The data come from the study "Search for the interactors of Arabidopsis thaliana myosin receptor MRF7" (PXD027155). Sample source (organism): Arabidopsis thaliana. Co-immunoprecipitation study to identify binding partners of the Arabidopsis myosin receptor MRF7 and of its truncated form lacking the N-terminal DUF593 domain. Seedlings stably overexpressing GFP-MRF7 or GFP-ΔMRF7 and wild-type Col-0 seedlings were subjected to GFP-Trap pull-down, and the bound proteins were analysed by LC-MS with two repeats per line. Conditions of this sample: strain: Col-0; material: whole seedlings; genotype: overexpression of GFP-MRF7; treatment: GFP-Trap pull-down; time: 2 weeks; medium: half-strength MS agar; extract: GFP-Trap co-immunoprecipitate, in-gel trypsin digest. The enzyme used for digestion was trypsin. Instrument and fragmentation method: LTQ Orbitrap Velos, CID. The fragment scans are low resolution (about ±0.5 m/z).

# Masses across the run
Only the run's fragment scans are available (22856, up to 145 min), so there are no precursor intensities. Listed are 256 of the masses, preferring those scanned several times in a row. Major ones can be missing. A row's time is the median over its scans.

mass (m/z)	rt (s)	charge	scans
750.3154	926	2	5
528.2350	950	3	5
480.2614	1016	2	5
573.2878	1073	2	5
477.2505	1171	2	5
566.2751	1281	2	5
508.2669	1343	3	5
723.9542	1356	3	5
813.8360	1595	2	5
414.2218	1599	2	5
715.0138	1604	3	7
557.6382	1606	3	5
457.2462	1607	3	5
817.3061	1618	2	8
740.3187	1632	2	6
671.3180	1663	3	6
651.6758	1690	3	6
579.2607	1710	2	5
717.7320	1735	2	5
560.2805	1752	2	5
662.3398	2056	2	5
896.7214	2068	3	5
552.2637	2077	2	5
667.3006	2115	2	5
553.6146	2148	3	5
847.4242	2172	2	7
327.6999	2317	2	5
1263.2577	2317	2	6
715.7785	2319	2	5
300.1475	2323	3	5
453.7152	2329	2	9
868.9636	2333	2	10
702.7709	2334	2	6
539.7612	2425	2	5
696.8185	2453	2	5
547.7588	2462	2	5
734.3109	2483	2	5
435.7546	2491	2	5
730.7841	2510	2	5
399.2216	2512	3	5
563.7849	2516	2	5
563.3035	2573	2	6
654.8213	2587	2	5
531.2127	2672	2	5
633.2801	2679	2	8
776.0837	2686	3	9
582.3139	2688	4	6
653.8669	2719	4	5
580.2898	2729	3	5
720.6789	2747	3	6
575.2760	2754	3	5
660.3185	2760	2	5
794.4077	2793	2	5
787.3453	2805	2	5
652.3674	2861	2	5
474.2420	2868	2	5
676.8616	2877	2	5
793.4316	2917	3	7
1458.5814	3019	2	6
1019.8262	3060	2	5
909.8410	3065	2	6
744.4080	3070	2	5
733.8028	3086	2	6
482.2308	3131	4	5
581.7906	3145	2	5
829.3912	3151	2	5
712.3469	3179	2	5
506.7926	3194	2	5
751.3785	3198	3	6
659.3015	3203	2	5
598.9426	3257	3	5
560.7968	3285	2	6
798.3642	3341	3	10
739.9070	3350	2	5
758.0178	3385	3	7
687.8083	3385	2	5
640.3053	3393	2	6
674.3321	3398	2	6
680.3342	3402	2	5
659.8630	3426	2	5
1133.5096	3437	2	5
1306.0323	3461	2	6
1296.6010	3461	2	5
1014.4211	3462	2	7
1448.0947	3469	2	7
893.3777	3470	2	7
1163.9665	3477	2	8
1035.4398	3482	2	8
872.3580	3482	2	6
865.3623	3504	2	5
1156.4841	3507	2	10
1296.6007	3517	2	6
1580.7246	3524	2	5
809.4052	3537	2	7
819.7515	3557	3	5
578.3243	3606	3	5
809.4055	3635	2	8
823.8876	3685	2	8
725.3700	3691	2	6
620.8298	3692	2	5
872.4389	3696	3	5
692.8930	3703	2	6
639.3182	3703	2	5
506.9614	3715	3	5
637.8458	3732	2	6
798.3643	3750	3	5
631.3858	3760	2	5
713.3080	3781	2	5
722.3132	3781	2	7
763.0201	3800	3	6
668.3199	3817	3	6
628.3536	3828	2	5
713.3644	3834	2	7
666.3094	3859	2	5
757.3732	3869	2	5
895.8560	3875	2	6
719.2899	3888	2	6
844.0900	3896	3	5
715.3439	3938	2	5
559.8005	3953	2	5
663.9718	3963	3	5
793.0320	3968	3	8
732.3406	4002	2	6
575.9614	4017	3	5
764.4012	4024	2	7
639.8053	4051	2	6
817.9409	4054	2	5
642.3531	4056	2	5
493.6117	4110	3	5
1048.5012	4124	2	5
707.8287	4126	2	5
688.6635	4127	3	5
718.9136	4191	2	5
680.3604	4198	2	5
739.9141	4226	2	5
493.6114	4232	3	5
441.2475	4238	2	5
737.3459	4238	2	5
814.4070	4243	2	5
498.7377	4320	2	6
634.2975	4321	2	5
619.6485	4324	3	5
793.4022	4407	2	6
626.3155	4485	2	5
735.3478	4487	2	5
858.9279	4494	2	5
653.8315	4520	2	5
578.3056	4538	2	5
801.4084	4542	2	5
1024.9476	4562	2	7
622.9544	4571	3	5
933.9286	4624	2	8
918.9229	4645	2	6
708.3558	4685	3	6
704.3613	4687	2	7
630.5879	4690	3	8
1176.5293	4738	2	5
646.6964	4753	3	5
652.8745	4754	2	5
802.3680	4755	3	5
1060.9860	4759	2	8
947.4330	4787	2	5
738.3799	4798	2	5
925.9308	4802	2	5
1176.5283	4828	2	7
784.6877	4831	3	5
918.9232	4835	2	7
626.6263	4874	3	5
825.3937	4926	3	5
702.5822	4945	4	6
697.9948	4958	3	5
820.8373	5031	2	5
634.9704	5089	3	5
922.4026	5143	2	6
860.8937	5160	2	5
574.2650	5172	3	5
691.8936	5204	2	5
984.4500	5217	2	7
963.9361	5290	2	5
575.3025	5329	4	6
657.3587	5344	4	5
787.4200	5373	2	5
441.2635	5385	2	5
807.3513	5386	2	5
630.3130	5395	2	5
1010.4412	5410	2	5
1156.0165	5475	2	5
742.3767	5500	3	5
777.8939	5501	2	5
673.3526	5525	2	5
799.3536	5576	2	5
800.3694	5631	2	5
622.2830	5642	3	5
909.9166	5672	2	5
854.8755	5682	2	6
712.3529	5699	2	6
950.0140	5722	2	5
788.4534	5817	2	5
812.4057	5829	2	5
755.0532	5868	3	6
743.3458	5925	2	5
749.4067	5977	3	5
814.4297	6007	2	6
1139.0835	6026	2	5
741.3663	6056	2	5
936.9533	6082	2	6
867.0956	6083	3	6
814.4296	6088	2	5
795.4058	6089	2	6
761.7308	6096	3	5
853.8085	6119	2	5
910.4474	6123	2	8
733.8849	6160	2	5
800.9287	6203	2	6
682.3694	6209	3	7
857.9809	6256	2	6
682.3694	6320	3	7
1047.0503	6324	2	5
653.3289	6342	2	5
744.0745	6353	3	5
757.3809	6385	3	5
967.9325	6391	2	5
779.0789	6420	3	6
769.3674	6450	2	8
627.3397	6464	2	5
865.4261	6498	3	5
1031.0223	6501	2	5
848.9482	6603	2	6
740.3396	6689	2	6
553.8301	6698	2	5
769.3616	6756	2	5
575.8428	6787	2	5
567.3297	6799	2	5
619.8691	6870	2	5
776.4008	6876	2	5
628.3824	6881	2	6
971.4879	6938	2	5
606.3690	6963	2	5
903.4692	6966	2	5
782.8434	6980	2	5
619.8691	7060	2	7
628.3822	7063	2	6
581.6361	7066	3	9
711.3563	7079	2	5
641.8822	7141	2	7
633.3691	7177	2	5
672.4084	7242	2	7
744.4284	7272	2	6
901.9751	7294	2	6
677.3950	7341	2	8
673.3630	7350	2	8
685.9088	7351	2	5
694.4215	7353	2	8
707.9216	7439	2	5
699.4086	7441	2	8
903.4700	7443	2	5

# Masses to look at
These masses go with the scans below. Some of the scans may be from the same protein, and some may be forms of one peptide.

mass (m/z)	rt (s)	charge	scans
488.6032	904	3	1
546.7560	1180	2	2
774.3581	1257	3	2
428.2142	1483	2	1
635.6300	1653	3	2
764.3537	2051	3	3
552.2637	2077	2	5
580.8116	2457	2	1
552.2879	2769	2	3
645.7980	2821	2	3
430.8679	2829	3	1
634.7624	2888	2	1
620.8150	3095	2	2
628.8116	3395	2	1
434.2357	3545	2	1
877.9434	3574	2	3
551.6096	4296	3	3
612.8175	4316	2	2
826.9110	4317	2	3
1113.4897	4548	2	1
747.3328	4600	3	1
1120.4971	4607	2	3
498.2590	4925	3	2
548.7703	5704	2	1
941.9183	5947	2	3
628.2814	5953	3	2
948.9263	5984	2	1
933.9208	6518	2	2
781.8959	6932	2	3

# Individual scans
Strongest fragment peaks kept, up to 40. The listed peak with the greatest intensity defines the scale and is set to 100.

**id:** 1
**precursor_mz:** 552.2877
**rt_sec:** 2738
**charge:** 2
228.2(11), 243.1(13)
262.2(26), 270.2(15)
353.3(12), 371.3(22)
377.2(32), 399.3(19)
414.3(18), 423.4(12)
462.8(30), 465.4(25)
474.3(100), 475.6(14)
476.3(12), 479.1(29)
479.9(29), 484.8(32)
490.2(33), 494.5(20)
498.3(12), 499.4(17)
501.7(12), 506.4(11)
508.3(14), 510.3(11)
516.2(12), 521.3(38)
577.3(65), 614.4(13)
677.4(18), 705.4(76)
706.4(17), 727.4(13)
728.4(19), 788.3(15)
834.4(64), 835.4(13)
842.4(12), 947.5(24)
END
Best match: GVIEQSLDSR
Confidence in the match: almost certain
Peak assignments:
- y2+, 262.2
- b3+, 270.2
- y6++, 353.3
- a4+, 371.3
- y3+, 377.2
- b4+, 399.3
- y8++, 474.3
- y4+, 490.2
- b5-NH3+, 510.3
- y5+, 577.3
- b6+, 614.4
- y6+, 705.4
- y6+ M+1, 706.4
- b7+, 727.4
- y7+, 834.4
- y7+ M+1, 835.4
- b8+, 842.4
- y8+, 947.5

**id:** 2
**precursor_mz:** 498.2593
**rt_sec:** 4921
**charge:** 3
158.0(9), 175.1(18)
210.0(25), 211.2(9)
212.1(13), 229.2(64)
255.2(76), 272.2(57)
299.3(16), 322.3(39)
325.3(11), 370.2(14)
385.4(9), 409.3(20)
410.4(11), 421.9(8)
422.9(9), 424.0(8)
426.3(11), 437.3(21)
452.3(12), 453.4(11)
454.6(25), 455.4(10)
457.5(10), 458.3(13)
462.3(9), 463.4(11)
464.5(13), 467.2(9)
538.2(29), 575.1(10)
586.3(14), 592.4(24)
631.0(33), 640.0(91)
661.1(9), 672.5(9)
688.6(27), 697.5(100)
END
Best match: VDEQLKELTDFR
Confidence in the match: almost certain
Peak assignments:
- y1+, 175.1
- y2+, 322.3
- b7++, 421.9
- y3+, 437.3
- y4+, 538.2
- b10++, 586.3
- y10-H2O++, 631.0
- y10++, 640.0
- y11++, 697.5

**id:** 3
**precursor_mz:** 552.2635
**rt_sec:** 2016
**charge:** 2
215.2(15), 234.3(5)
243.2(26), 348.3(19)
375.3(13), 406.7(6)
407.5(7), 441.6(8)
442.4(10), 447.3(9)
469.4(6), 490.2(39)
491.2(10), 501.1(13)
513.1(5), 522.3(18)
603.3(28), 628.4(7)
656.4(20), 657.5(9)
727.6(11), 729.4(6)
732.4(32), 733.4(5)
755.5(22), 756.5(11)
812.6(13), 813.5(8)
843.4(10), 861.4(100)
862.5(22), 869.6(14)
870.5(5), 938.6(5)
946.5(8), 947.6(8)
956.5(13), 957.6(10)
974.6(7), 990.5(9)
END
Best match: LEEELDAER
Confidence in the match: almost certain
Peak assignments:
- a2+, 215.2
- b2+, 243.2
- y3+, 375.3
- y4+, 490.2
- y4+ M+1, 491.2
- b4+, 501.1
- y5+, 603.3
- b6+, 729.4
- y6+, 732.4
- y6+ M+1, 733.4
- y7-H2O+, 843.4
- y7+, 861.4
- y7+ M+1, 862.5
- y8+, 990.5

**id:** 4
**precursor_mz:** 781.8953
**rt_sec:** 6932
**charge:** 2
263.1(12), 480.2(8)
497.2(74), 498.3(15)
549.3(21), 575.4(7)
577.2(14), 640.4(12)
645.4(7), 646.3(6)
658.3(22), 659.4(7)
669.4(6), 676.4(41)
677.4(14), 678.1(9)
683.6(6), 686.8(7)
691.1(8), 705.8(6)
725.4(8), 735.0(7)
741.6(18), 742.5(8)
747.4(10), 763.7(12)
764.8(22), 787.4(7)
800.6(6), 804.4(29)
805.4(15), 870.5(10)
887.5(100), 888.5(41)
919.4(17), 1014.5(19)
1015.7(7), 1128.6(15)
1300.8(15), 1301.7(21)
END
Best match: TTFQVVQPINGDPF
Confidence in the match: highly likely
Peak assignments:
- y2+, 263.1
- y5+ or a5+, 549.3
- b5+, 577.2
- y6-NH3+, 645.4
- b6-H2O+, 658.3
- b6+, 676.4
- b6+ M+1, 677.4
- b7-NH3+, 787.4
- b7+, 804.4
- b7+ M+1, 805.4
- y8-NH3+, 870.5
- y8+, 887.5
- y8+ M+1, 888.5
- b9+, 1014.5
- b9+ M+1, 1015.7
- b10+, 1128.6
- b12+, 1300.8

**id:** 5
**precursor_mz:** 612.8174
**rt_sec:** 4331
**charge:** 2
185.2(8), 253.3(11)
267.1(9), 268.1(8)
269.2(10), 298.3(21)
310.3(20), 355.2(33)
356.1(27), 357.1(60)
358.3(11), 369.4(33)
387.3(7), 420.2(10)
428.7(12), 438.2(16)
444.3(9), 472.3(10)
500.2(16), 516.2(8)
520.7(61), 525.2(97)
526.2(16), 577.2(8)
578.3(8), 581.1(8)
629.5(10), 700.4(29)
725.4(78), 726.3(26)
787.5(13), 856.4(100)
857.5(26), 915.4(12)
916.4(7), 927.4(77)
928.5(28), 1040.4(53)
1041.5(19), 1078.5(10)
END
Best match: ALLAMEASQYK
Confidence in the match: almost certain
Peak assignments:
- b2+, 185.2
- b3+, 298.3
- y2+, 310.3
- b4+, 369.4
- y3-H2O+, 420.2
- y7++, 428.7
- y3+, 438.2
- a5+, 472.3
- b5+, 500.2
- y9++, 520.7
- y4+, 525.2
- y4+ M+1, 526.2
- y10++, 577.2
- y5-H2O+, 578.3
- b6+, 629.5
- b7+, 700.4
- y6+, 725.4
- y6+ M+1, 726.3
- b8+, 787.5
- y7+, 856.4
- y7+ M+1, 857.5
- b9+, 915.4
- b9+ M+1, 916.4
- y8+, 927.4
- y8+ M+1, 928.5
- y9+, 1040.4
- y9+ M+1, 1041.5
- b10+, 1078.5

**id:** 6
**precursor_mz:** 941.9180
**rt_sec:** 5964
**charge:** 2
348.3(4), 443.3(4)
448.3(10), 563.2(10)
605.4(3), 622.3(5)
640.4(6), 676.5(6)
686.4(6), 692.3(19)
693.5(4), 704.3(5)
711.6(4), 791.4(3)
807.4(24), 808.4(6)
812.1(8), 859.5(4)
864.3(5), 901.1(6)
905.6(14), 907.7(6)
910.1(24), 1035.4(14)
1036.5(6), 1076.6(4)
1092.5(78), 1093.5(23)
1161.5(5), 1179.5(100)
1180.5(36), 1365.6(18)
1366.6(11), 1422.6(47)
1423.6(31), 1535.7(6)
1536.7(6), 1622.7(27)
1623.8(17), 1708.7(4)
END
Best match: LM[Oxidation]SLGWSGLDDEDC[Carbamidomethyl]IR
Confidence in the match: almost certain
Peak assignments:
- b3+, 348.3
- b4-H2O+, 443.3
- y3+, 448.3
- y4+, 563.2
- b6-H2O+, 686.4
- y5+, 692.3
- b6+, 704.3
- b7+, 791.4
- y6+, 807.4
- y6+ M+1, 808.4
- y14++, 812.1
- y8+, 1035.4
- y8+ M+1, 1036.5
- b10+, 1076.6
- y9+, 1092.5
- y9+ M+1, 1093.5
- y10-H2O+, 1161.5
- y10+, 1179.5
- y10+ M+1, 1180.5
- y11+, 1365.6
- y11+ M+1, 1366.6
- y12+, 1422.6
- y12+ M+1, 1423.6
- y13+, 1535.7
- y13+ M+1, 1536.7
- y14+, 1622.7
- y14+ M+1, 1623.8
- b15+, 1708.7

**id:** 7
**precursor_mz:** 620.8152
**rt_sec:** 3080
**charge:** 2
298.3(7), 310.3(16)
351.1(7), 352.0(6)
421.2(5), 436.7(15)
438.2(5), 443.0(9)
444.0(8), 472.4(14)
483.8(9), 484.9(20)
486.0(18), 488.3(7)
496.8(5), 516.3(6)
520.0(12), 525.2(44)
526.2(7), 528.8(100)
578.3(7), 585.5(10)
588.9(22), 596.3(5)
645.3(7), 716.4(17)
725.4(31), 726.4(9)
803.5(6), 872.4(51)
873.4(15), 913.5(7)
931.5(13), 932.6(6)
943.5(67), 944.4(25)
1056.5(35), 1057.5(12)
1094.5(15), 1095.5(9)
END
Against scan 5, the neutral mass is about 16.00 Da heavier. The peaks in common include that scan's b3+, y2+, y3+, y4+ and y6+. Shifted by that mass: that scan's b5+ to 516.3, b6+ to 645.3, b7+ to 716.4, b8+ to 803.5, b9+ to 931.5.
Best match: ALLAM[Oxidation]EASQYK
Confidence in the match: almost certain
Peak assignments:
- b3+, 298.3
- y2+, 310.3
- y3-NH3+, 421.2
- y7++, 436.7
- y3+, 438.2
- y8++, 472.4
- a5+, 488.3
- b5+, 516.3
- y9-H2O++, 520.0
- y4+, 525.2
- y4+ M+1, 526.2
- y9++, 528.8
- y5-H2O+, 578.3
- y10++, 585.5
- y5+, 596.3
- b6+, 645.3
- b7+, 716.4
- y6+, 725.4
- y6+ M+1, 726.4
- b8+, 803.5
- y7+, 872.4
- y7+ M+1, 873.4
- b9-H2O+, 913.5
- b9+, 931.5
- b9+ M+1, 932.6
- y8+, 943.5
- y8+ M+1, 944.4
- y9+, 1056.5
- y9+ M+1, 1057.5
- b10+, 1094.5
- b10+ M+1, 1095.5

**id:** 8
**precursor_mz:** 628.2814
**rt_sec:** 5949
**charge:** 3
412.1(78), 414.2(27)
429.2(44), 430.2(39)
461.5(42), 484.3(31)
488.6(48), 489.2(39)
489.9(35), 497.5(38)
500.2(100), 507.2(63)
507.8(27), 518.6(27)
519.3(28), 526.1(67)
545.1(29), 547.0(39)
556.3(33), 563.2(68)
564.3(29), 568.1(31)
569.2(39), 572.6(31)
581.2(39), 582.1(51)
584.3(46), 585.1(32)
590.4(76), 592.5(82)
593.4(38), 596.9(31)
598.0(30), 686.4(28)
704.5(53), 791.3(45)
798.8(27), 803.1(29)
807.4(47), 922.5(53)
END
Same neutral mass as scan 6, at another charge and at about the same time. The peaks in common include that scan's b6+, b7+, y4+ and y6+.
Best match: LM[Oxidation]SLGWSGLDDEDC[Carbamidomethyl]IR
Confidence in the match: highly likely
Peak assignments:
- b4+, 461.5
- y8++, 518.6
- y9++, 547.0
- y4+, 563.2
- y4+ M+1, 564.3
- y10++, 590.4
- b6-H2O+, 686.4
- b6+, 704.5
- b7+, 791.3
- b14++, 798.8
- y14-H2O++, 803.1
- y6+, 807.4
- y7+, 922.5

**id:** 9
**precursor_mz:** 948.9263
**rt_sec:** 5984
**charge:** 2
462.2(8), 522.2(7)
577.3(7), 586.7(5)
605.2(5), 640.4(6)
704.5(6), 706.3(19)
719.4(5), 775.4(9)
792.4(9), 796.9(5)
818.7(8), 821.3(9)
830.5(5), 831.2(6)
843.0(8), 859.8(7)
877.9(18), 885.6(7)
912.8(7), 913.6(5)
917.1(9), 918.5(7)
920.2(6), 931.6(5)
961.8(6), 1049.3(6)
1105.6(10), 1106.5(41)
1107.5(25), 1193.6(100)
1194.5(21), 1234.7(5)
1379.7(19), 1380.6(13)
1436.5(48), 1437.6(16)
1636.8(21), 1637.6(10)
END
Relative to scan 8, the neutral mass is about 14.02 Da heavier. Shared peaks include scan 8's b6+. Moved by the same mass: that scan's y4+ to 577.3, y6+ to 821.3.
Best match: LM[Oxidation]SLGWSGLDDEDC[Propionamide]IR
Confidence in the match: more likely than not
Peak assignments:
- y3+, 462.2
- y4+, 577.3
- b6+, 704.5
- y5+, 706.3
- y13++, 775.4
- y14++, 818.7
- y6+, 821.3
- b8-H2O+, 830.5
- y7-H2O+, 918.5
- y8+, 1049.3
- y9+, 1106.5
- y9+ M+1, 1107.5
- y10+, 1193.6
- y10+ M+1, 1194.5
- y11+, 1379.7
- y11+ M+1, 1380.6
- y12+, 1436.5
- y12+ M+1, 1437.6
- y14+, 1636.8
- y14+ M+1, 1637.6

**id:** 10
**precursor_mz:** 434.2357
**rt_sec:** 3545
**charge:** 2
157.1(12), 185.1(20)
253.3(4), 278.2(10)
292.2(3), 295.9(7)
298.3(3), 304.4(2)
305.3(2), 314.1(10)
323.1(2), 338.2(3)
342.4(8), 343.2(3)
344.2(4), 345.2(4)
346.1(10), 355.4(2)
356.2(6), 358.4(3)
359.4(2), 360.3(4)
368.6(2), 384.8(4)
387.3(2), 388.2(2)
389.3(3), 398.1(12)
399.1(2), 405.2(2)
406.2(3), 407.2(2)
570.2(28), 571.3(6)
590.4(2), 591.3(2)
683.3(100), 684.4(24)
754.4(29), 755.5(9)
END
Best match: IALYEMK
Confidence in the match: almost certain
Peak assignments:
- a2+, 157.1
- b2+, 185.1
- y2+, 278.2
- b3+, 298.3
- y5++, 342.4
- y4+, 570.2
- y4+ M+1, 571.3
- b5+, 590.4
- y5+, 683.3
- y5+ M+1, 684.4
- y6+, 754.4
- y6+ M+1, 755.5

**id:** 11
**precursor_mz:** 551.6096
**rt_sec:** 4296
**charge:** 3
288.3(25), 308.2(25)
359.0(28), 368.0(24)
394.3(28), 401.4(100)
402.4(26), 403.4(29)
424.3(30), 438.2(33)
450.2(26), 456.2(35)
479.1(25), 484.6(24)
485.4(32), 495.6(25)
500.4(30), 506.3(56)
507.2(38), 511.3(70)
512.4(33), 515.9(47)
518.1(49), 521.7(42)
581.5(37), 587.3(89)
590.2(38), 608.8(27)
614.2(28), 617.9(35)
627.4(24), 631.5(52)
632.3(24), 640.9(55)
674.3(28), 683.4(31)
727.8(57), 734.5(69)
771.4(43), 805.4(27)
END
Best match: EATATSASEAM[Oxidation]SVILR
Confidence in the match: almost certain
Peak assignments:
- y2+, 288.3
- y6++, 368.0
- y3+, 401.4
- y3+ M+1, 402.4
- y7++, 403.4
- y4+, 500.4
- y9++, 511.3
- y5+, 587.3
- y11++, 590.2
- b7-H2O+, 614.2
- y12++, 640.9
- b14-H2O++, 674.3
- b14++, 683.4
- y6+, 734.5
- y7+, 805.4

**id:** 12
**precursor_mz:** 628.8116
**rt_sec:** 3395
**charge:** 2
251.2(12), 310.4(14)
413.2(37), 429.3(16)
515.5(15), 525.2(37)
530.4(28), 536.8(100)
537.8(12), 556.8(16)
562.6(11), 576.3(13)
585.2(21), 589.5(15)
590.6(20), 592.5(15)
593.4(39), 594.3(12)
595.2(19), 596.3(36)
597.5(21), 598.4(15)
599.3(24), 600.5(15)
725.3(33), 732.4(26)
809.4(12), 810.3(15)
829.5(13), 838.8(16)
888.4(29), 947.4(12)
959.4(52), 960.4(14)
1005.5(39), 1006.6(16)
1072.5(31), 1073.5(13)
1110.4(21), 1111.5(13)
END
Against scan 5, the neutral mass is about 31.99 Da heavier. Recurring here: scan 5's y4+ and y6+. Shifted by that mass: scan 5's b7+ to 732.4, b9+ to 947.4, b10+ to 1110.4, y7+ to 888.4, y8+ to 959.4.
Best match: ALLAM[Dioxidation]EASQYK
Confidence in the match: highly likely
Peak assignments:
- y4+, 525.2
- y9++, 536.8
- y10++, 593.4
- y5+, 596.3
- y6+, 725.3
- b7+, 732.4
- y7+, 888.4
- b9+, 947.4
- y8+, 959.4
- y8+ M+1, 960.4
- y9+, 1072.5
- y9+ M+1, 1073.5
- b10+, 1110.4
- b10+ M+1, 1111.5

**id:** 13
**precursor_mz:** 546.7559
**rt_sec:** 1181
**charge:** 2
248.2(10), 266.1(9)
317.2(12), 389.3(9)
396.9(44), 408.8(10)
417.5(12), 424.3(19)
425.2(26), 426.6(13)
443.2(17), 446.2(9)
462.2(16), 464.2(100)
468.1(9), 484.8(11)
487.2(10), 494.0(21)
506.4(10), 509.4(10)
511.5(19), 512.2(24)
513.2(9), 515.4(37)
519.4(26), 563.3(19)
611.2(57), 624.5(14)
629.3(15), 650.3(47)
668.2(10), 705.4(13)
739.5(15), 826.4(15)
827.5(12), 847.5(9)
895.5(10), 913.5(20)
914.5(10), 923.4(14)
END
Best match: [Gln->pyro-Glu]-QETTSVSETK
Confidence in the match: almost certain
Peak assignments:
- y2+, 248.2
- b4-H2O+, 425.2
- b4+, 443.2
- y4-H2O+, 446.2
- y4+, 464.2
- b5-H2O+, 512.2
- y5+, 563.3
- b6+, 629.3
- y6+, 650.3

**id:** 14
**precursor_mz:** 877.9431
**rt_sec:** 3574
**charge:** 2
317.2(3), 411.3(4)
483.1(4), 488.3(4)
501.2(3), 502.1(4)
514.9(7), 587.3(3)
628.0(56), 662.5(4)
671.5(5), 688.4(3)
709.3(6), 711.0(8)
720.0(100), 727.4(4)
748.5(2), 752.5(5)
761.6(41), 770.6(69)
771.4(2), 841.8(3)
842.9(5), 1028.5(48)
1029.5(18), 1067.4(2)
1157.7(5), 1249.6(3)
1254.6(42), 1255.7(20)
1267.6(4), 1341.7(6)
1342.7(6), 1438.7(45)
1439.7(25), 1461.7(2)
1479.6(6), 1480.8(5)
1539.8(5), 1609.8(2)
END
Best match: SQTPSPEPNETVLVEK
Confidence in the match: almost certain
Peak assignments:
- b3+, 317.2
- b5-H2O+, 483.1
- y4+, 488.3
- b5+, 501.2
- y9++, 514.9
- y5+, 587.3
- y11++, 628.0
- y6+, 688.4
- b7-H2O+, 709.3
- y13-H2O++, 711.0
- y13++, 720.0
- b7+, 727.4
- y14-H2O++, 761.6
- y14++, 770.6
- y9+, 1028.5
- y9+ M+1, 1029.5
- b10+, 1067.4
- y10+, 1157.7
- b12-H2O+, 1249.6
- y11+, 1254.6
- y11+ M+1, 1255.7
- b12+, 1267.6
- y12+, 1341.7
- y12+ M+1, 1342.7
- y13+, 1438.7
- y13+ M+1, 1439.7
- b14-H2O+, 1461.7
- b14+, 1479.6
- b14+ M+1, 1480.8
- y14+, 1539.8

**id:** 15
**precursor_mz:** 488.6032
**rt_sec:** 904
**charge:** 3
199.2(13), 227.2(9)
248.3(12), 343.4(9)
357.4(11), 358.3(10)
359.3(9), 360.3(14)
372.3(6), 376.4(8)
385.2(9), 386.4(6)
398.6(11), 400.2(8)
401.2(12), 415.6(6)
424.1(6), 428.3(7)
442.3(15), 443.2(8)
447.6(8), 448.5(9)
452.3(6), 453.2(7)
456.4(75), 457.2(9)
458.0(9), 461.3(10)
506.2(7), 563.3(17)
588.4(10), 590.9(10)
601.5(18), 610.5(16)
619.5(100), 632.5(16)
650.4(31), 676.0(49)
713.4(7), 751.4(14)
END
Compared with scan 13, the neutral mass is about 371.29 Da heavier. Recurring here: scan 13's y2+, y5+ and y6+.
Best match: ILKQETTSVSETK
Confidence in the match: almost certain
Peak assignments:
- a2+, 199.2
- b2+, 227.2
- y2+, 248.3
- b6++, 357.4
- y7++, 376.4
- b8-H2O++, 442.3
- y5+, 563.3
- y11++, 619.5
- y6+, 650.4
- y12++, 676.0
- b6+, 713.4
- y7+, 751.4

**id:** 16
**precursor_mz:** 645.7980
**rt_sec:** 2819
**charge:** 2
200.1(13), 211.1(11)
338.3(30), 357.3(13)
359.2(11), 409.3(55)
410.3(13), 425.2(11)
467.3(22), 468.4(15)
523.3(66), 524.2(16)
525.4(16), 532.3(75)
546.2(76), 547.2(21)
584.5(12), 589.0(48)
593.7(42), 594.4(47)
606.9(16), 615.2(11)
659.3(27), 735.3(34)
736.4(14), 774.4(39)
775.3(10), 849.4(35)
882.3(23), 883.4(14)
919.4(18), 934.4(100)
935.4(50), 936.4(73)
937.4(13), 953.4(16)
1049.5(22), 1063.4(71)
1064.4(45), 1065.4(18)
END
Best match: NLEC[Carbamidomethyl]DLHAYR
Confidence in the match: almost certain
Peak assignments:
- a2+, 200.1
- b2-NH3+, 211.1
- y2+, 338.3
- b3+, 357.3
- y3+, 409.3
- y3+ M+1, 410.3
- y8++, 532.3
- y4+, 546.2
- y4+ M+1, 547.2
- y9++, 589.0
- b5-NH3+, 615.2
- y5+, 659.3
- y6+, 774.4
- y6+ M+1, 775.3
- b7+, 882.3
- b7+ M+1, 883.4
- y7+, 934.4
- y7+ M+1, 935.4
- b8+, 953.4
- y8+, 1063.4
- y8+ M+1, 1064.4

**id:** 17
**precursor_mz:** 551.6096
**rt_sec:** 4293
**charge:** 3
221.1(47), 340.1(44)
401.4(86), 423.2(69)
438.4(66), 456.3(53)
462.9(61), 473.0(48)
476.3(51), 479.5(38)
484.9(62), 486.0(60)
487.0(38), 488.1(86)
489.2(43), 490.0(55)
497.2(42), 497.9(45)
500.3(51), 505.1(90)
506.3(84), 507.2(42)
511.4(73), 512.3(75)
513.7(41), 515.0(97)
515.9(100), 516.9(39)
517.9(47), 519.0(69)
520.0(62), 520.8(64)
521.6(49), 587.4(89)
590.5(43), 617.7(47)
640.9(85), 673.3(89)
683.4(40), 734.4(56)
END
The same precursor as scan 11 and at about the same time. Shared peaks include scan 11's b14++, y3+, y4+, y5+, y6+, y9++, y11++ and y12++.
Best match: EATATSASEAM[Oxidation]SVILR
Confidence in the match: highly likely
Peak assignments:
- y3+, 401.4
- y4+, 500.3
- y9++, 511.4
- y5+, 587.4
- y11++, 590.5
- y12++, 640.9
- b14++, 683.4
- y6+, 734.4

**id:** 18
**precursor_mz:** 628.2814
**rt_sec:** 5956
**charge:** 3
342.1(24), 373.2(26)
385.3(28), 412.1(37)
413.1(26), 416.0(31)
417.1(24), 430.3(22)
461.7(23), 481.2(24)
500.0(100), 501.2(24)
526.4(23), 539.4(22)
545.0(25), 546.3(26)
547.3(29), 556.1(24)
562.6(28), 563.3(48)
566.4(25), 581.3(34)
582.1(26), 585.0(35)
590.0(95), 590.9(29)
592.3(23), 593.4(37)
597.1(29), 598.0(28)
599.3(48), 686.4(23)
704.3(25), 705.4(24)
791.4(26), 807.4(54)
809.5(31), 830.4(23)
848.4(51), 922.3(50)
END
Same precursor as scan 8 and at about the same time. Recurring here: scan 8's b6+, b7+, y4+, y6+ and y7+.
Best match: LM[Oxidation]SLGWSGLDDEDC[Carbamidomethyl]IR
Confidence in the match: highly likely
Peak assignments:
- b8-H2O++, 416.0
- y7++, 461.7
- b9++, 481.2
- y4+, 563.3
- b6-H2O+, 686.4
- b6+, 704.3
- b7+, 791.4
- y6+, 807.4
- b8-H2O+, 830.4
- b8+, 848.4
- y7+, 922.3

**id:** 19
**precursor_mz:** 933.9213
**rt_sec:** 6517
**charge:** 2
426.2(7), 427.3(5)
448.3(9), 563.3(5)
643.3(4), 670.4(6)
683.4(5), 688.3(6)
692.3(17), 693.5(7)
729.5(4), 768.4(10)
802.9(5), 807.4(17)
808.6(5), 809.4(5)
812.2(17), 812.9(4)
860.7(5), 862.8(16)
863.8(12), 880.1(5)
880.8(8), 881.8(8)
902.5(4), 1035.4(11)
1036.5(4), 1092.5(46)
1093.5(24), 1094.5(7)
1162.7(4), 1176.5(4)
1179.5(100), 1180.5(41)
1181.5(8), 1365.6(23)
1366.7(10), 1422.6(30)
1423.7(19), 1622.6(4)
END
Against scan 6, the neutral mass is about 15.99 Da lighter. Shared peaks include scan 6's y6+, y8+, y9+, y10+, y11+, y12+, y14+ and y14++. Moved by the same mass: that scan's b6+ to 688.3.
Best match: LMSLGWSGLDDEDC[Carbamidomethyl]IR
Confidence in the match: almost certain
Peak assignments:
- y3+, 448.3
- y4+, 563.3
- b6-H2O+, 670.4
- y11++, 683.4
- b6+, 688.3
- y5+, 692.3
- y5+ M+1, 693.5
- y13++, 768.4
- y14-H2O++, 802.9
- y6+, 807.4
- y6+ M+1, 808.6
- y14++, 812.2
- y8+, 1035.4
- y8+ M+1, 1036.5
- y9+, 1092.5
- y9+ M+1, 1093.5
- y10+, 1179.5
- y10+ M+1, 1180.5
- y11+, 1365.6
- y11+ M+1, 1366.7
- y12+, 1422.6
- y12+ M+1, 1423.7
- y14+, 1622.6

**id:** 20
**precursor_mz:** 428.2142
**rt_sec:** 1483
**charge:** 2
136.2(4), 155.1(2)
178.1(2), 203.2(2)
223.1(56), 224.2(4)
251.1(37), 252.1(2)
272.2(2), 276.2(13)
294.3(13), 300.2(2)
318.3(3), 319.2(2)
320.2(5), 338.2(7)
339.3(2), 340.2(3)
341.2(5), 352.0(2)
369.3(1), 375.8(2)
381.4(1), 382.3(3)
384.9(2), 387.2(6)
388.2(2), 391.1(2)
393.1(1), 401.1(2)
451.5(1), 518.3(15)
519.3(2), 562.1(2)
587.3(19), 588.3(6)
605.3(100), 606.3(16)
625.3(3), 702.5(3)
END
Best match: SYSLETR
Confidence in the match: almost certain
Peak assignments:
- Y immonium, 136.2
- a2+, 223.1
- b2+, 251.1
- y2+, 276.2
- y5-H2O++, 294.3
- b3-H2O+, 320.2
- b3+, 338.2
- y3-H2O+, 387.2
- y4+, 518.3
- y4+ M+1, 519.3
- y5-H2O+, 587.3
- y5+, 605.3
- y5+ M+1, 606.3

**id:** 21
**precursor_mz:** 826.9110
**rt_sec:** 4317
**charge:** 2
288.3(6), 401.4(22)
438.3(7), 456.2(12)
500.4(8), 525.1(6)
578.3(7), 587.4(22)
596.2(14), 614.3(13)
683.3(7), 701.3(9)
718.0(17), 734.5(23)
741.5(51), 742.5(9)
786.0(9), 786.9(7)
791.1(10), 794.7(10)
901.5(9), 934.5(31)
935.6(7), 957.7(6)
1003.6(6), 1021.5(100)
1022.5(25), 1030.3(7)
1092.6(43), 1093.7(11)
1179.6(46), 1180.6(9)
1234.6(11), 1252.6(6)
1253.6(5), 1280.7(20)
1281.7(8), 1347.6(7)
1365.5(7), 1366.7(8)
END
Same neutral mass as scan 11, in a different charge state and at about the same time. The peaks in common include scan 11's y2+, y3+, y4+, y5+ and y6+.
Best match: EATATSASEAM[Oxidation]SVILR
Confidence in the match: almost certain
Peak assignments:
- y2+, 288.3
- y3+, 401.4
- b5-H2O+, 456.2
- y4+, 500.4
- y5+, 587.4
- b7-H2O+, 614.3
- b8-H2O+, 701.3
- y14-H2O++, 718.0
- y6+, 734.5
- b10-H2O+, 901.5
- y8+, 934.5
- y8+ M+1, 935.6
- y9-H2O+, 1003.6
- y9+, 1021.5
- y9+ M+1, 1022.5
- y10+, 1092.6
- y10+ M+1, 1093.7
- y11+, 1179.6
- y11+ M+1, 1180.6
- b13-H2O+, 1234.6
- b13+, 1252.6
- b13+ M+1, 1253.6
- y12+, 1280.7
- y12+ M+1, 1281.7
- b14-H2O+, 1347.6
- b14+, 1365.5

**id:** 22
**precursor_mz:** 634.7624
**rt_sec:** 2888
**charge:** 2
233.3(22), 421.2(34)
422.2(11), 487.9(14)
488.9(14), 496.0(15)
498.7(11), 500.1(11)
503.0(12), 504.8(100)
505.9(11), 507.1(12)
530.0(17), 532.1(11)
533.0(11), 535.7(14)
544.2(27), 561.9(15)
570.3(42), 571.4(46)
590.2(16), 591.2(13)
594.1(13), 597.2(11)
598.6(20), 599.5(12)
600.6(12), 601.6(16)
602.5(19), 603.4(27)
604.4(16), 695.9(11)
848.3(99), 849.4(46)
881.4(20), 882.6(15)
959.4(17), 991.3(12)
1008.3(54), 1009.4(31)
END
Best match: FLC[Carbamidomethyl]PC[Carbamidomethyl]HGSQY
Confidence in the match: almost certain
Peak assignments:
- a2+, 233.3
- b3+, 421.2
- b3+ M+1, 422.2
- y8++, 504.8
- y7+, 848.3
- y7+ M+1, 849.4
- b8+, 959.4
- y8-NH3+, 991.3
- y8+, 1008.3
- y8+ M+1, 1009.4

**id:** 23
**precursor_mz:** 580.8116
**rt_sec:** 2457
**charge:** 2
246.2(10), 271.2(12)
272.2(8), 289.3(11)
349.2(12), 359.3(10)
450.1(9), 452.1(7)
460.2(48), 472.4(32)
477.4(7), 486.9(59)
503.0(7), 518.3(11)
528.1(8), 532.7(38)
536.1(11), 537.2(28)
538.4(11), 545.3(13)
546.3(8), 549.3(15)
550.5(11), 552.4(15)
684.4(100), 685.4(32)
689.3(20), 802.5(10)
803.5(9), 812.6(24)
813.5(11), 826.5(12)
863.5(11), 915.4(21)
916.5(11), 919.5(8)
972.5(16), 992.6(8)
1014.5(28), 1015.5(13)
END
Best match: GMC[Carbamidomethyl]KPDLLVK
Confidence in the match: almost certain
Peak assignments:
- y2+, 246.2
- b3+, 349.2
- y3+, 359.3
- b4-NH3+, 460.2
- y4+, 472.4
- y8++, 486.9
- y9++, 552.4
- y6+, 684.4
- y6+ M+1, 685.4
- b6+, 689.3
- b7+, 802.5
- y7+, 812.6
- y7+ M+1, 813.5
- b8+, 915.4
- b8+ M+1, 916.5
- y8+, 972.5
- b9+, 1014.5
- b9+ M+1, 1015.5

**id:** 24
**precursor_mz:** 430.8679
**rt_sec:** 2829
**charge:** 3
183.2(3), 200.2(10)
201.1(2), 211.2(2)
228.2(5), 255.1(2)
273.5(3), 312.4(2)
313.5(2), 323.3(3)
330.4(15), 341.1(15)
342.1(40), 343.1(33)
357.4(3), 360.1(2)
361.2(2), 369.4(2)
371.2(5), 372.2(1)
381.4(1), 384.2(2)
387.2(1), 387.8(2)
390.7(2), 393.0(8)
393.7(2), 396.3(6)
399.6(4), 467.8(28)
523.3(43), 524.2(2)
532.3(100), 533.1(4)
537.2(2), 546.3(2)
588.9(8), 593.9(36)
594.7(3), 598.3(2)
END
The same neutral mass as scan 16, in a different charge state and at about the same time. The peaks in common include that scan's b3+, y8++ and y9++.
Best match: NLEC[Carbamidomethyl]DLHAYR
Confidence in the match: almost certain
Peak assignments:
- a2+, 200.2
- b2+, 228.2
- y5++, 330.4
- b3+, 357.4
- y6++, 387.8
- y7++, 467.8
- y8++, 532.3
- y9++, 588.9

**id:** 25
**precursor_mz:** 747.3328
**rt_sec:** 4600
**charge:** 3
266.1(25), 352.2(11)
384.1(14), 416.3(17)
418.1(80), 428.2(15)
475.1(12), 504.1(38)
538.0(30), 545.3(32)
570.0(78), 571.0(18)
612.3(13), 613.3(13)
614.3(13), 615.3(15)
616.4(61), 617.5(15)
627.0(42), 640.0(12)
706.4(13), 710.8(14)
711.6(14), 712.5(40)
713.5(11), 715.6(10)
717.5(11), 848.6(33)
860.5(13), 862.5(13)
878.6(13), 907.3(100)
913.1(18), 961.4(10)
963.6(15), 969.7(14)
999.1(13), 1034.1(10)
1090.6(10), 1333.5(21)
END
Best match: DQALGSC[Propionamide]SANDAEYQAELQR
Confidence in the match: less likely
Peak assignments:
- y3+, 416.3
- b4+, 428.2
- y4+, 545.3
- y10++, 612.3
- y5+, 616.4
- y5+ M+1, 617.5
- b16++, 848.6
- y15++, 878.6
- y16++ or y7+, 907.3
- b17++, 913.1
- y17++, 963.6
- b18++, 969.7
- y18++, 999.1
- b13+, 1333.5

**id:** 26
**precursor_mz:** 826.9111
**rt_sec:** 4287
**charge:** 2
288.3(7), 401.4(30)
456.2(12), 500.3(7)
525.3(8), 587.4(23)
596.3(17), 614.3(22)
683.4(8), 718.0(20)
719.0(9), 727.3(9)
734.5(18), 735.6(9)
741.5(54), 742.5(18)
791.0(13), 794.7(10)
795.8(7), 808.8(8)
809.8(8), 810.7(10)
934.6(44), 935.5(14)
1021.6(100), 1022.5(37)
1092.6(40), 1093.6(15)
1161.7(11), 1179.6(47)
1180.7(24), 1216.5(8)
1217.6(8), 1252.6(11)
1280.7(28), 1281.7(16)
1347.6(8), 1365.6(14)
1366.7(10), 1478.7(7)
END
Same precursor as scan 21. Recurring here: that scan's y4+, y5+, y6+, y8+, y9+, y10+, y11+ and y12+.
Best match: EATATSASEAM[Oxidation]SVILR
Confidence in the match: almost certain
Peak assignments:
- y2+, 288.3
- y3+, 401.4
- b5-H2O+, 456.2
- y4+, 500.3
- y5+, 587.4
- b7-H2O+, 614.3
- y14-H2O++, 718.0
- y6+, 734.5
- y6+ M+1, 735.6
- y8+, 934.6
- y8+ M+1, 935.5
- y9+, 1021.6
- y9+ M+1, 1022.5
- y10+, 1092.6
- y10+ M+1, 1093.6
- y11-H2O+, 1161.7
- y11+, 1179.6
- y11+ M+1, 1180.7
- b13+, 1252.6
- y12+, 1280.7
- y12+ M+1, 1281.7
- b14-H2O+, 1347.6
- b14+, 1365.6
- b14+ M+1, 1366.7
- b15+, 1478.7

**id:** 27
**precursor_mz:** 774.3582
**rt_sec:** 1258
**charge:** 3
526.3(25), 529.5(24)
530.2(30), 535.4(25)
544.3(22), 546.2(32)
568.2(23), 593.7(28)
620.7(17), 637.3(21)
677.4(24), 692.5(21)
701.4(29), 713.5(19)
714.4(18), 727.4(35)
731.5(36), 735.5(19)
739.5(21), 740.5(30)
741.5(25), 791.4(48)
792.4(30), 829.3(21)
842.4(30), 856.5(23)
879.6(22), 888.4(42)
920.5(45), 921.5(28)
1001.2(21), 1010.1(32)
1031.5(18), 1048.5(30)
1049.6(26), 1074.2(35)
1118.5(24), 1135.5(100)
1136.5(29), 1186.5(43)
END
Best match: C[Propionamide]NKEPAQTSGVSQENM[Oxidation]NLQR
Confidence in the match: more likely than not
Peak assignments:
- y4+, 530.2
- b10-H2O++, 535.4
- b10++, 544.3
- b4+, 546.2
- y9++, 568.2
- b11++, 593.7
- b12++ or y11-H2O++, 637.3
- y5+, 677.4
- b13-H2O++, 692.5
- b13++, 701.4
- y13++, 740.5
- y6+, 791.4
- y6+ M+1, 792.4
- b7+, 842.4
- y16++, 888.4
- y7+, 920.5
- y7+ M+1, 921.5
- b18++, 1010.1
- y8+, 1048.5
- y19++ or b19++, 1074.2
- y9-NH3+, 1118.5
- y9+, 1135.5
- y9+ M+1, 1136.5
- b11+, 1186.5

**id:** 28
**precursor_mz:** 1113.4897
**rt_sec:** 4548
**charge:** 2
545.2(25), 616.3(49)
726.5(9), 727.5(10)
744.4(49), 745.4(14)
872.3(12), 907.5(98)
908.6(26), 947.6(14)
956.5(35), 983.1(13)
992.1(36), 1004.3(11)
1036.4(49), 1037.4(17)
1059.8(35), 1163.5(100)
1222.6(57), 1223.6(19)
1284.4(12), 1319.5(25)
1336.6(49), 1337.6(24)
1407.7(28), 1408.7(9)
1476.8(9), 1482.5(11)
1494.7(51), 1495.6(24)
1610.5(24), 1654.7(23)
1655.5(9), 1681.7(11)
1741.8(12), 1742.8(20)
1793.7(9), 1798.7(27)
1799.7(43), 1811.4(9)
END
Best match: DQALGSC[Carbamidomethyl]SANDAEYQAELQR
Confidence in the match: almost certain
Peak assignments:
- y4+, 545.2
- y5+, 616.3
- y6+, 744.4
- y6+ M+1, 745.4
- b9-H2O+, 872.3
- y7+, 907.5
- y7+ M+1, 908.6
- y17-H2O++, 947.6
- y17++, 956.5
- y18-H2O++, 983.1
- y18++, 992.1
- b10+, 1004.3
- y8+, 1036.4
- y8+ M+1, 1037.4
- y10+, 1222.6
- y10+ M+1, 1223.6
- b13+, 1319.5
- y11+, 1336.6
- y11+ M+1, 1337.6
- y12+, 1407.7
- y12+ M+1, 1408.7
- b14+, 1482.5
- y13+, 1494.7
- y13+ M+1, 1495.6
- b15+, 1610.5
- y14+, 1654.7
- y14+ M+1, 1655.5
- b16+, 1681.7
- y15+, 1741.8
- b17-NH3+, 1793.7
- y16+, 1798.7

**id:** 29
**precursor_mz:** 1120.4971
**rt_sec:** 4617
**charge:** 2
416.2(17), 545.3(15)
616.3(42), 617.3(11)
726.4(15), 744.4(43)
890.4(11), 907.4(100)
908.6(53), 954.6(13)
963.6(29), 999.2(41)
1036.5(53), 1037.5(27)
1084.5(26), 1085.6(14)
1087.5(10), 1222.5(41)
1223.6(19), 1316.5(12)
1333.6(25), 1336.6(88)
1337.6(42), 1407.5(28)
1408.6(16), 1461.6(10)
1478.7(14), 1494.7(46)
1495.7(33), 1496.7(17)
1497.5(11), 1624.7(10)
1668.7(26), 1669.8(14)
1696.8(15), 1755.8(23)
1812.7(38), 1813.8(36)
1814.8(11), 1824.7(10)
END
Against scan 28, this peptide measures about 14.01 Da heavier. Shared peaks include scan 28's y5+, y6+, y7+, y8+, y10+, y11+, y12+ and y13+. Moved by the same mass: that scan's b13+ to 1333.6, b15+ to 1624.7, y14+ to 1668.7, y15+ to 1755.8, y16+ to 1812.7.
Best match: DQALGSC[Propionamide]SANDAEYQAELQR
Confidence in the match: highly likely
Peak assignments:
- y3+, 416.2
- y4+, 545.3
- y5+, 616.3
- y5+ M+1, 617.3
- y6-H2O+, 726.4
- y6+, 744.4
- y7-NH3+, 890.4
- y7+, 907.4
- y7+ M+1, 908.6
- y17-H2O++, 954.6
- y17++, 963.6
- y18++, 999.2
- y8+, 1036.5
- y8+ M+1, 1037.5
- y10+, 1222.5
- y10+ M+1, 1223.6
- b13-NH3+, 1316.5
- b13+, 1333.6
- y11+, 1336.6
- y11+ M+1, 1337.6
- y12+, 1407.5
- y12+ M+1, 1408.6
- b14-H2O+, 1478.7
- y13+, 1494.7
- y13+ M+1, 1495.7
- b15+, 1624.7
- y14+, 1668.7
- y14+ M+1, 1669.8
- y15+, 1755.8
- y16+, 1812.7
- y16+ M+1, 1813.8
- b17+, 1824.7

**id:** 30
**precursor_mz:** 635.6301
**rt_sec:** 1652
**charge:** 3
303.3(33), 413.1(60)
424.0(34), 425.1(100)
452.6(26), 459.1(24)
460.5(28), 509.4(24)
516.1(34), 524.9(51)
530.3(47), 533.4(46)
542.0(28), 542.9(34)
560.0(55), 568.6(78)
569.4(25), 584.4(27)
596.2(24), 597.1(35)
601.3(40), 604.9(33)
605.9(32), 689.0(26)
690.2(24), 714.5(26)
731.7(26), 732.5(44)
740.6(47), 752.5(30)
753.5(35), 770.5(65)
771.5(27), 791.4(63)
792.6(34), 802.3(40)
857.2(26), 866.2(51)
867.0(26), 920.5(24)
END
Best match: EPAQTSGVSQENM[Oxidation]NLQR
Confidence in the match: almost certain
Peak assignments:
- y2+, 303.3
- b5-H2O+, 509.4
- y8++, 524.9
- y4+, 530.3
- y9++, 568.6
- y13++, 740.6
- b8-H2O+, 752.5
- b8+, 770.5
- b8+ M+1, 771.5
- y6+, 791.4
- y6+ M+1, 792.6
- b15++, 802.3
- b16-H2O++, 857.2
- b16++, 866.2
- y7+, 920.5

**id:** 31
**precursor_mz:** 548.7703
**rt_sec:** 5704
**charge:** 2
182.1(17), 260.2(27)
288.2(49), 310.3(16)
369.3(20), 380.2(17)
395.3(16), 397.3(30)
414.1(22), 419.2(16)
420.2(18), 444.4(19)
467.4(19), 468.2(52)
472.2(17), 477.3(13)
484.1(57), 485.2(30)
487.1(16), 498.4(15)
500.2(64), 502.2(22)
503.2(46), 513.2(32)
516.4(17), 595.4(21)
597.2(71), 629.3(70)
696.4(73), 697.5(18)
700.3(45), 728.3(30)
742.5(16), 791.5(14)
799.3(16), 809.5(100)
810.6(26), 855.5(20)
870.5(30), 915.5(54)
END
Against scan 5, the neutral mass is about 128.09 Da lighter. Recurring here: that scan's b4+, b6+, b7+ and b9+. Shifted by that mass: scan 5's y2+ to 182.1 (y1+ here), y4+ to 397.3 (y3+ here), y6+ to 597.2 (y5+ here), y7+ to 728.3 (y6+ here), y8+ to 799.3 (y7+ here).
Best match: ALLAMEASQY
Confidence in the match: almost certain
Peak assignments:
- y1+, 182.1
- b4+, 369.3
- y3-NH3+, 380.2
- y3+, 397.3
- y4+, 468.2
- y5+, 597.2
- b6+, 629.3
- b7+, 700.3
- y6+, 728.3
- y7+, 799.3
- b9+, 915.5

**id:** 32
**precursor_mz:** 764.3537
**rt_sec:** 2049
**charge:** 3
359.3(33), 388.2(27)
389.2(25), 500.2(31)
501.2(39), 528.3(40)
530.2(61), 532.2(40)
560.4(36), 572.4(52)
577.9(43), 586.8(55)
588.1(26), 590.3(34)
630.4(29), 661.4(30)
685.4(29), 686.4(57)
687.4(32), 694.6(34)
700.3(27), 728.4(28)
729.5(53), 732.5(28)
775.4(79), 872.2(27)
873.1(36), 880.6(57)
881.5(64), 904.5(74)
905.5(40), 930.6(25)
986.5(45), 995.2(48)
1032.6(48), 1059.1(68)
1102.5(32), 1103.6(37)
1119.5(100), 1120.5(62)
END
Against scan 30, the neutral mass is about 386.17 Da heavier. The peaks in common include scan 30's y4+. Shifted by that mass, divided by the ion's charge: that scan's b15++ to 995.2 (b18++ here), b16++ to 1059.1 (b19++ here).
Best match: C[Carbamidomethyl]NKEPAQTSGVSQENMNLQR
Confidence in the match: almost certain
Peak assignments:
- y6++, 388.2
- y4+, 530.2
- b4+, 532.2
- y9++, 560.4
- b11++, 586.8
- b12++, 630.4
- y5+, 661.4
- b13-H2O++, 685.4
- b13++, 694.6
- b6+, 700.3
- y13++, 732.5
- y6+, 775.4
- y16++, 880.6
- b16++, 881.5
- y7+, 904.5
- y7+ M+1, 905.5
- b18++, 995.2
- y8+, 1032.6
- b19++, 1059.1
- y9+, 1119.5
- y9+ M+1, 1120.5

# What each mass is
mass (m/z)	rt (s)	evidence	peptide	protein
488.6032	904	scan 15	ILKQETTSVSETK	GTD-binding domain-containing protein (A0A1P8AZT2)
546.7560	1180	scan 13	[Gln->pyro-Glu]-QETTSVSETK	GTD-binding domain-containing protein (A0A1P8AZT2)
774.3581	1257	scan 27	C[Propionamide]NKEPAQTSGVSQENM[Oxidation]NLQR (uncertain)	GTD-binding domain-containing protein (A0A1P8AZT2), if the peptide is right
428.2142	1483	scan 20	SYSLETR	GTD-binding domain-containing protein (A0A1P8AZT2)
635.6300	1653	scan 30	EPAQTSGVSQENM[Oxidation]NLQR	GTD-binding domain-containing protein (A0A1P8AZT2)
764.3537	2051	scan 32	C[Carbamidomethyl]NKEPAQTSGVSQENMNLQR	GTD-binding domain-containing protein (A0A1P8AZT2)
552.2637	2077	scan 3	LEEELDAER	GTD-binding domain-containing protein (A0A1P8AZT2)
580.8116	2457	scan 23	GMC[Carbamidomethyl]KPDLLVK	GTD-binding domain-containing protein (A0A1P8AZT2)
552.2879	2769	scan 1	GVIEQSLDSR	GTD-binding domain-containing protein (A0A1P8AZT2)
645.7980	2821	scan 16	NLEC[Carbamidomethyl]DLHAYR	GTD-binding domain-containing protein (A0A1P8AZT2)
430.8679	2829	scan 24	NLEC[Carbamidomethyl]DLHAYR	GTD-binding domain-containing protein (A0A1P8AZT2)
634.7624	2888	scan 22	FLC[Carbamidomethyl]PC[Carbamidomethyl]HGSQY	petC
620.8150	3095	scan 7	ALLAM[Oxidation]EASQYK	GTD-binding domain-containing protein (A0A1P8AZT2)
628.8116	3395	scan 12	ALLAM[Dioxidation]EASQYK	GTD-binding domain-containing protein (A0A1P8AZT2)
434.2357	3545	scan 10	IALYEMK	GTD-binding domain-containing protein (A0A1P8AZT2)
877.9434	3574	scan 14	SQTPSPEPNETVLVEK	GTD-binding domain-containing protein (A0A1P8AZT2)
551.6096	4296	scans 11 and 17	EATATSASEAM[Oxidation]SVILR	GTD-binding domain-containing protein (A0A1P8AZT2)
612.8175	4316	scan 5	ALLAMEASQYK	GTD-binding domain-containing protein (A0A1P8AZT2)
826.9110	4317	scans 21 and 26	EATATSASEAM[Oxidation]SVILR	GTD-binding domain-containing protein (A0A1P8AZT2)
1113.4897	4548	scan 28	DQALGSC[Carbamidomethyl]SANDAEYQAELQR	GTD-binding domain-containing protein (A0A1P8AZT2)
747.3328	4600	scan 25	DQALGSC[Propionamide]SANDAEYQAELQR (only a guess)	GTD-binding domain-containing protein (A0A1P8AZT2), if the peptide is right
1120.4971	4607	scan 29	DQALGSC[Propionamide]SANDAEYQAELQR	GTD-binding domain-containing protein (A0A1P8AZT2)
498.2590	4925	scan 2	VDEQLKELTDFR	GTD-binding domain-containing protein (A0A1P8AZT2)
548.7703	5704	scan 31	ALLAMEASQY	GTD-binding domain-containing protein (A0A1P8AZT2)
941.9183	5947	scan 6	LM[Oxidation]SLGWSGLDDEDC[Carbamidomethyl]IR	GTD-binding domain-containing protein (A0A1P8AZT2)
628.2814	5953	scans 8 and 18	LM[Oxidation]SLGWSGLDDEDC[Carbamidomethyl]IR	GTD-binding domain-containing protein (A0A1P8AZT2)
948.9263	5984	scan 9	LM[Oxidation]SLGWSGLDDEDC[Propionamide]IR (uncertain)	GTD-binding domain-containing protein (A0A1P8AZT2), if the peptide is right
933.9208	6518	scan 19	LMSLGWSGLDDEDC[Carbamidomethyl]IR	GTD-binding domain-containing protein (A0A1P8AZT2)
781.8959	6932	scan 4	TTFQVVQPINGDPF	PSAL

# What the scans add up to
- Scans 1, 2, 3, 5, 6, 7, 8, 10, 11, 12, 13, 14, 15, 16, 17, 18, 19, 20, 21, 23, 24, 26, 28, 29, 30, 31 and 32: 17 peptides of GTD-binding domain-containing protein (At2g24140, A0A1P8AZT2). These scans cover residues 5-11, 21-27, 33-57, 63-73, 103-112, 115-130, 135-160, 177-188, 197-209, 214-223, 241-260 and 273-292 of its 324 residues. Scans 9, 25 and 27 may belong here too.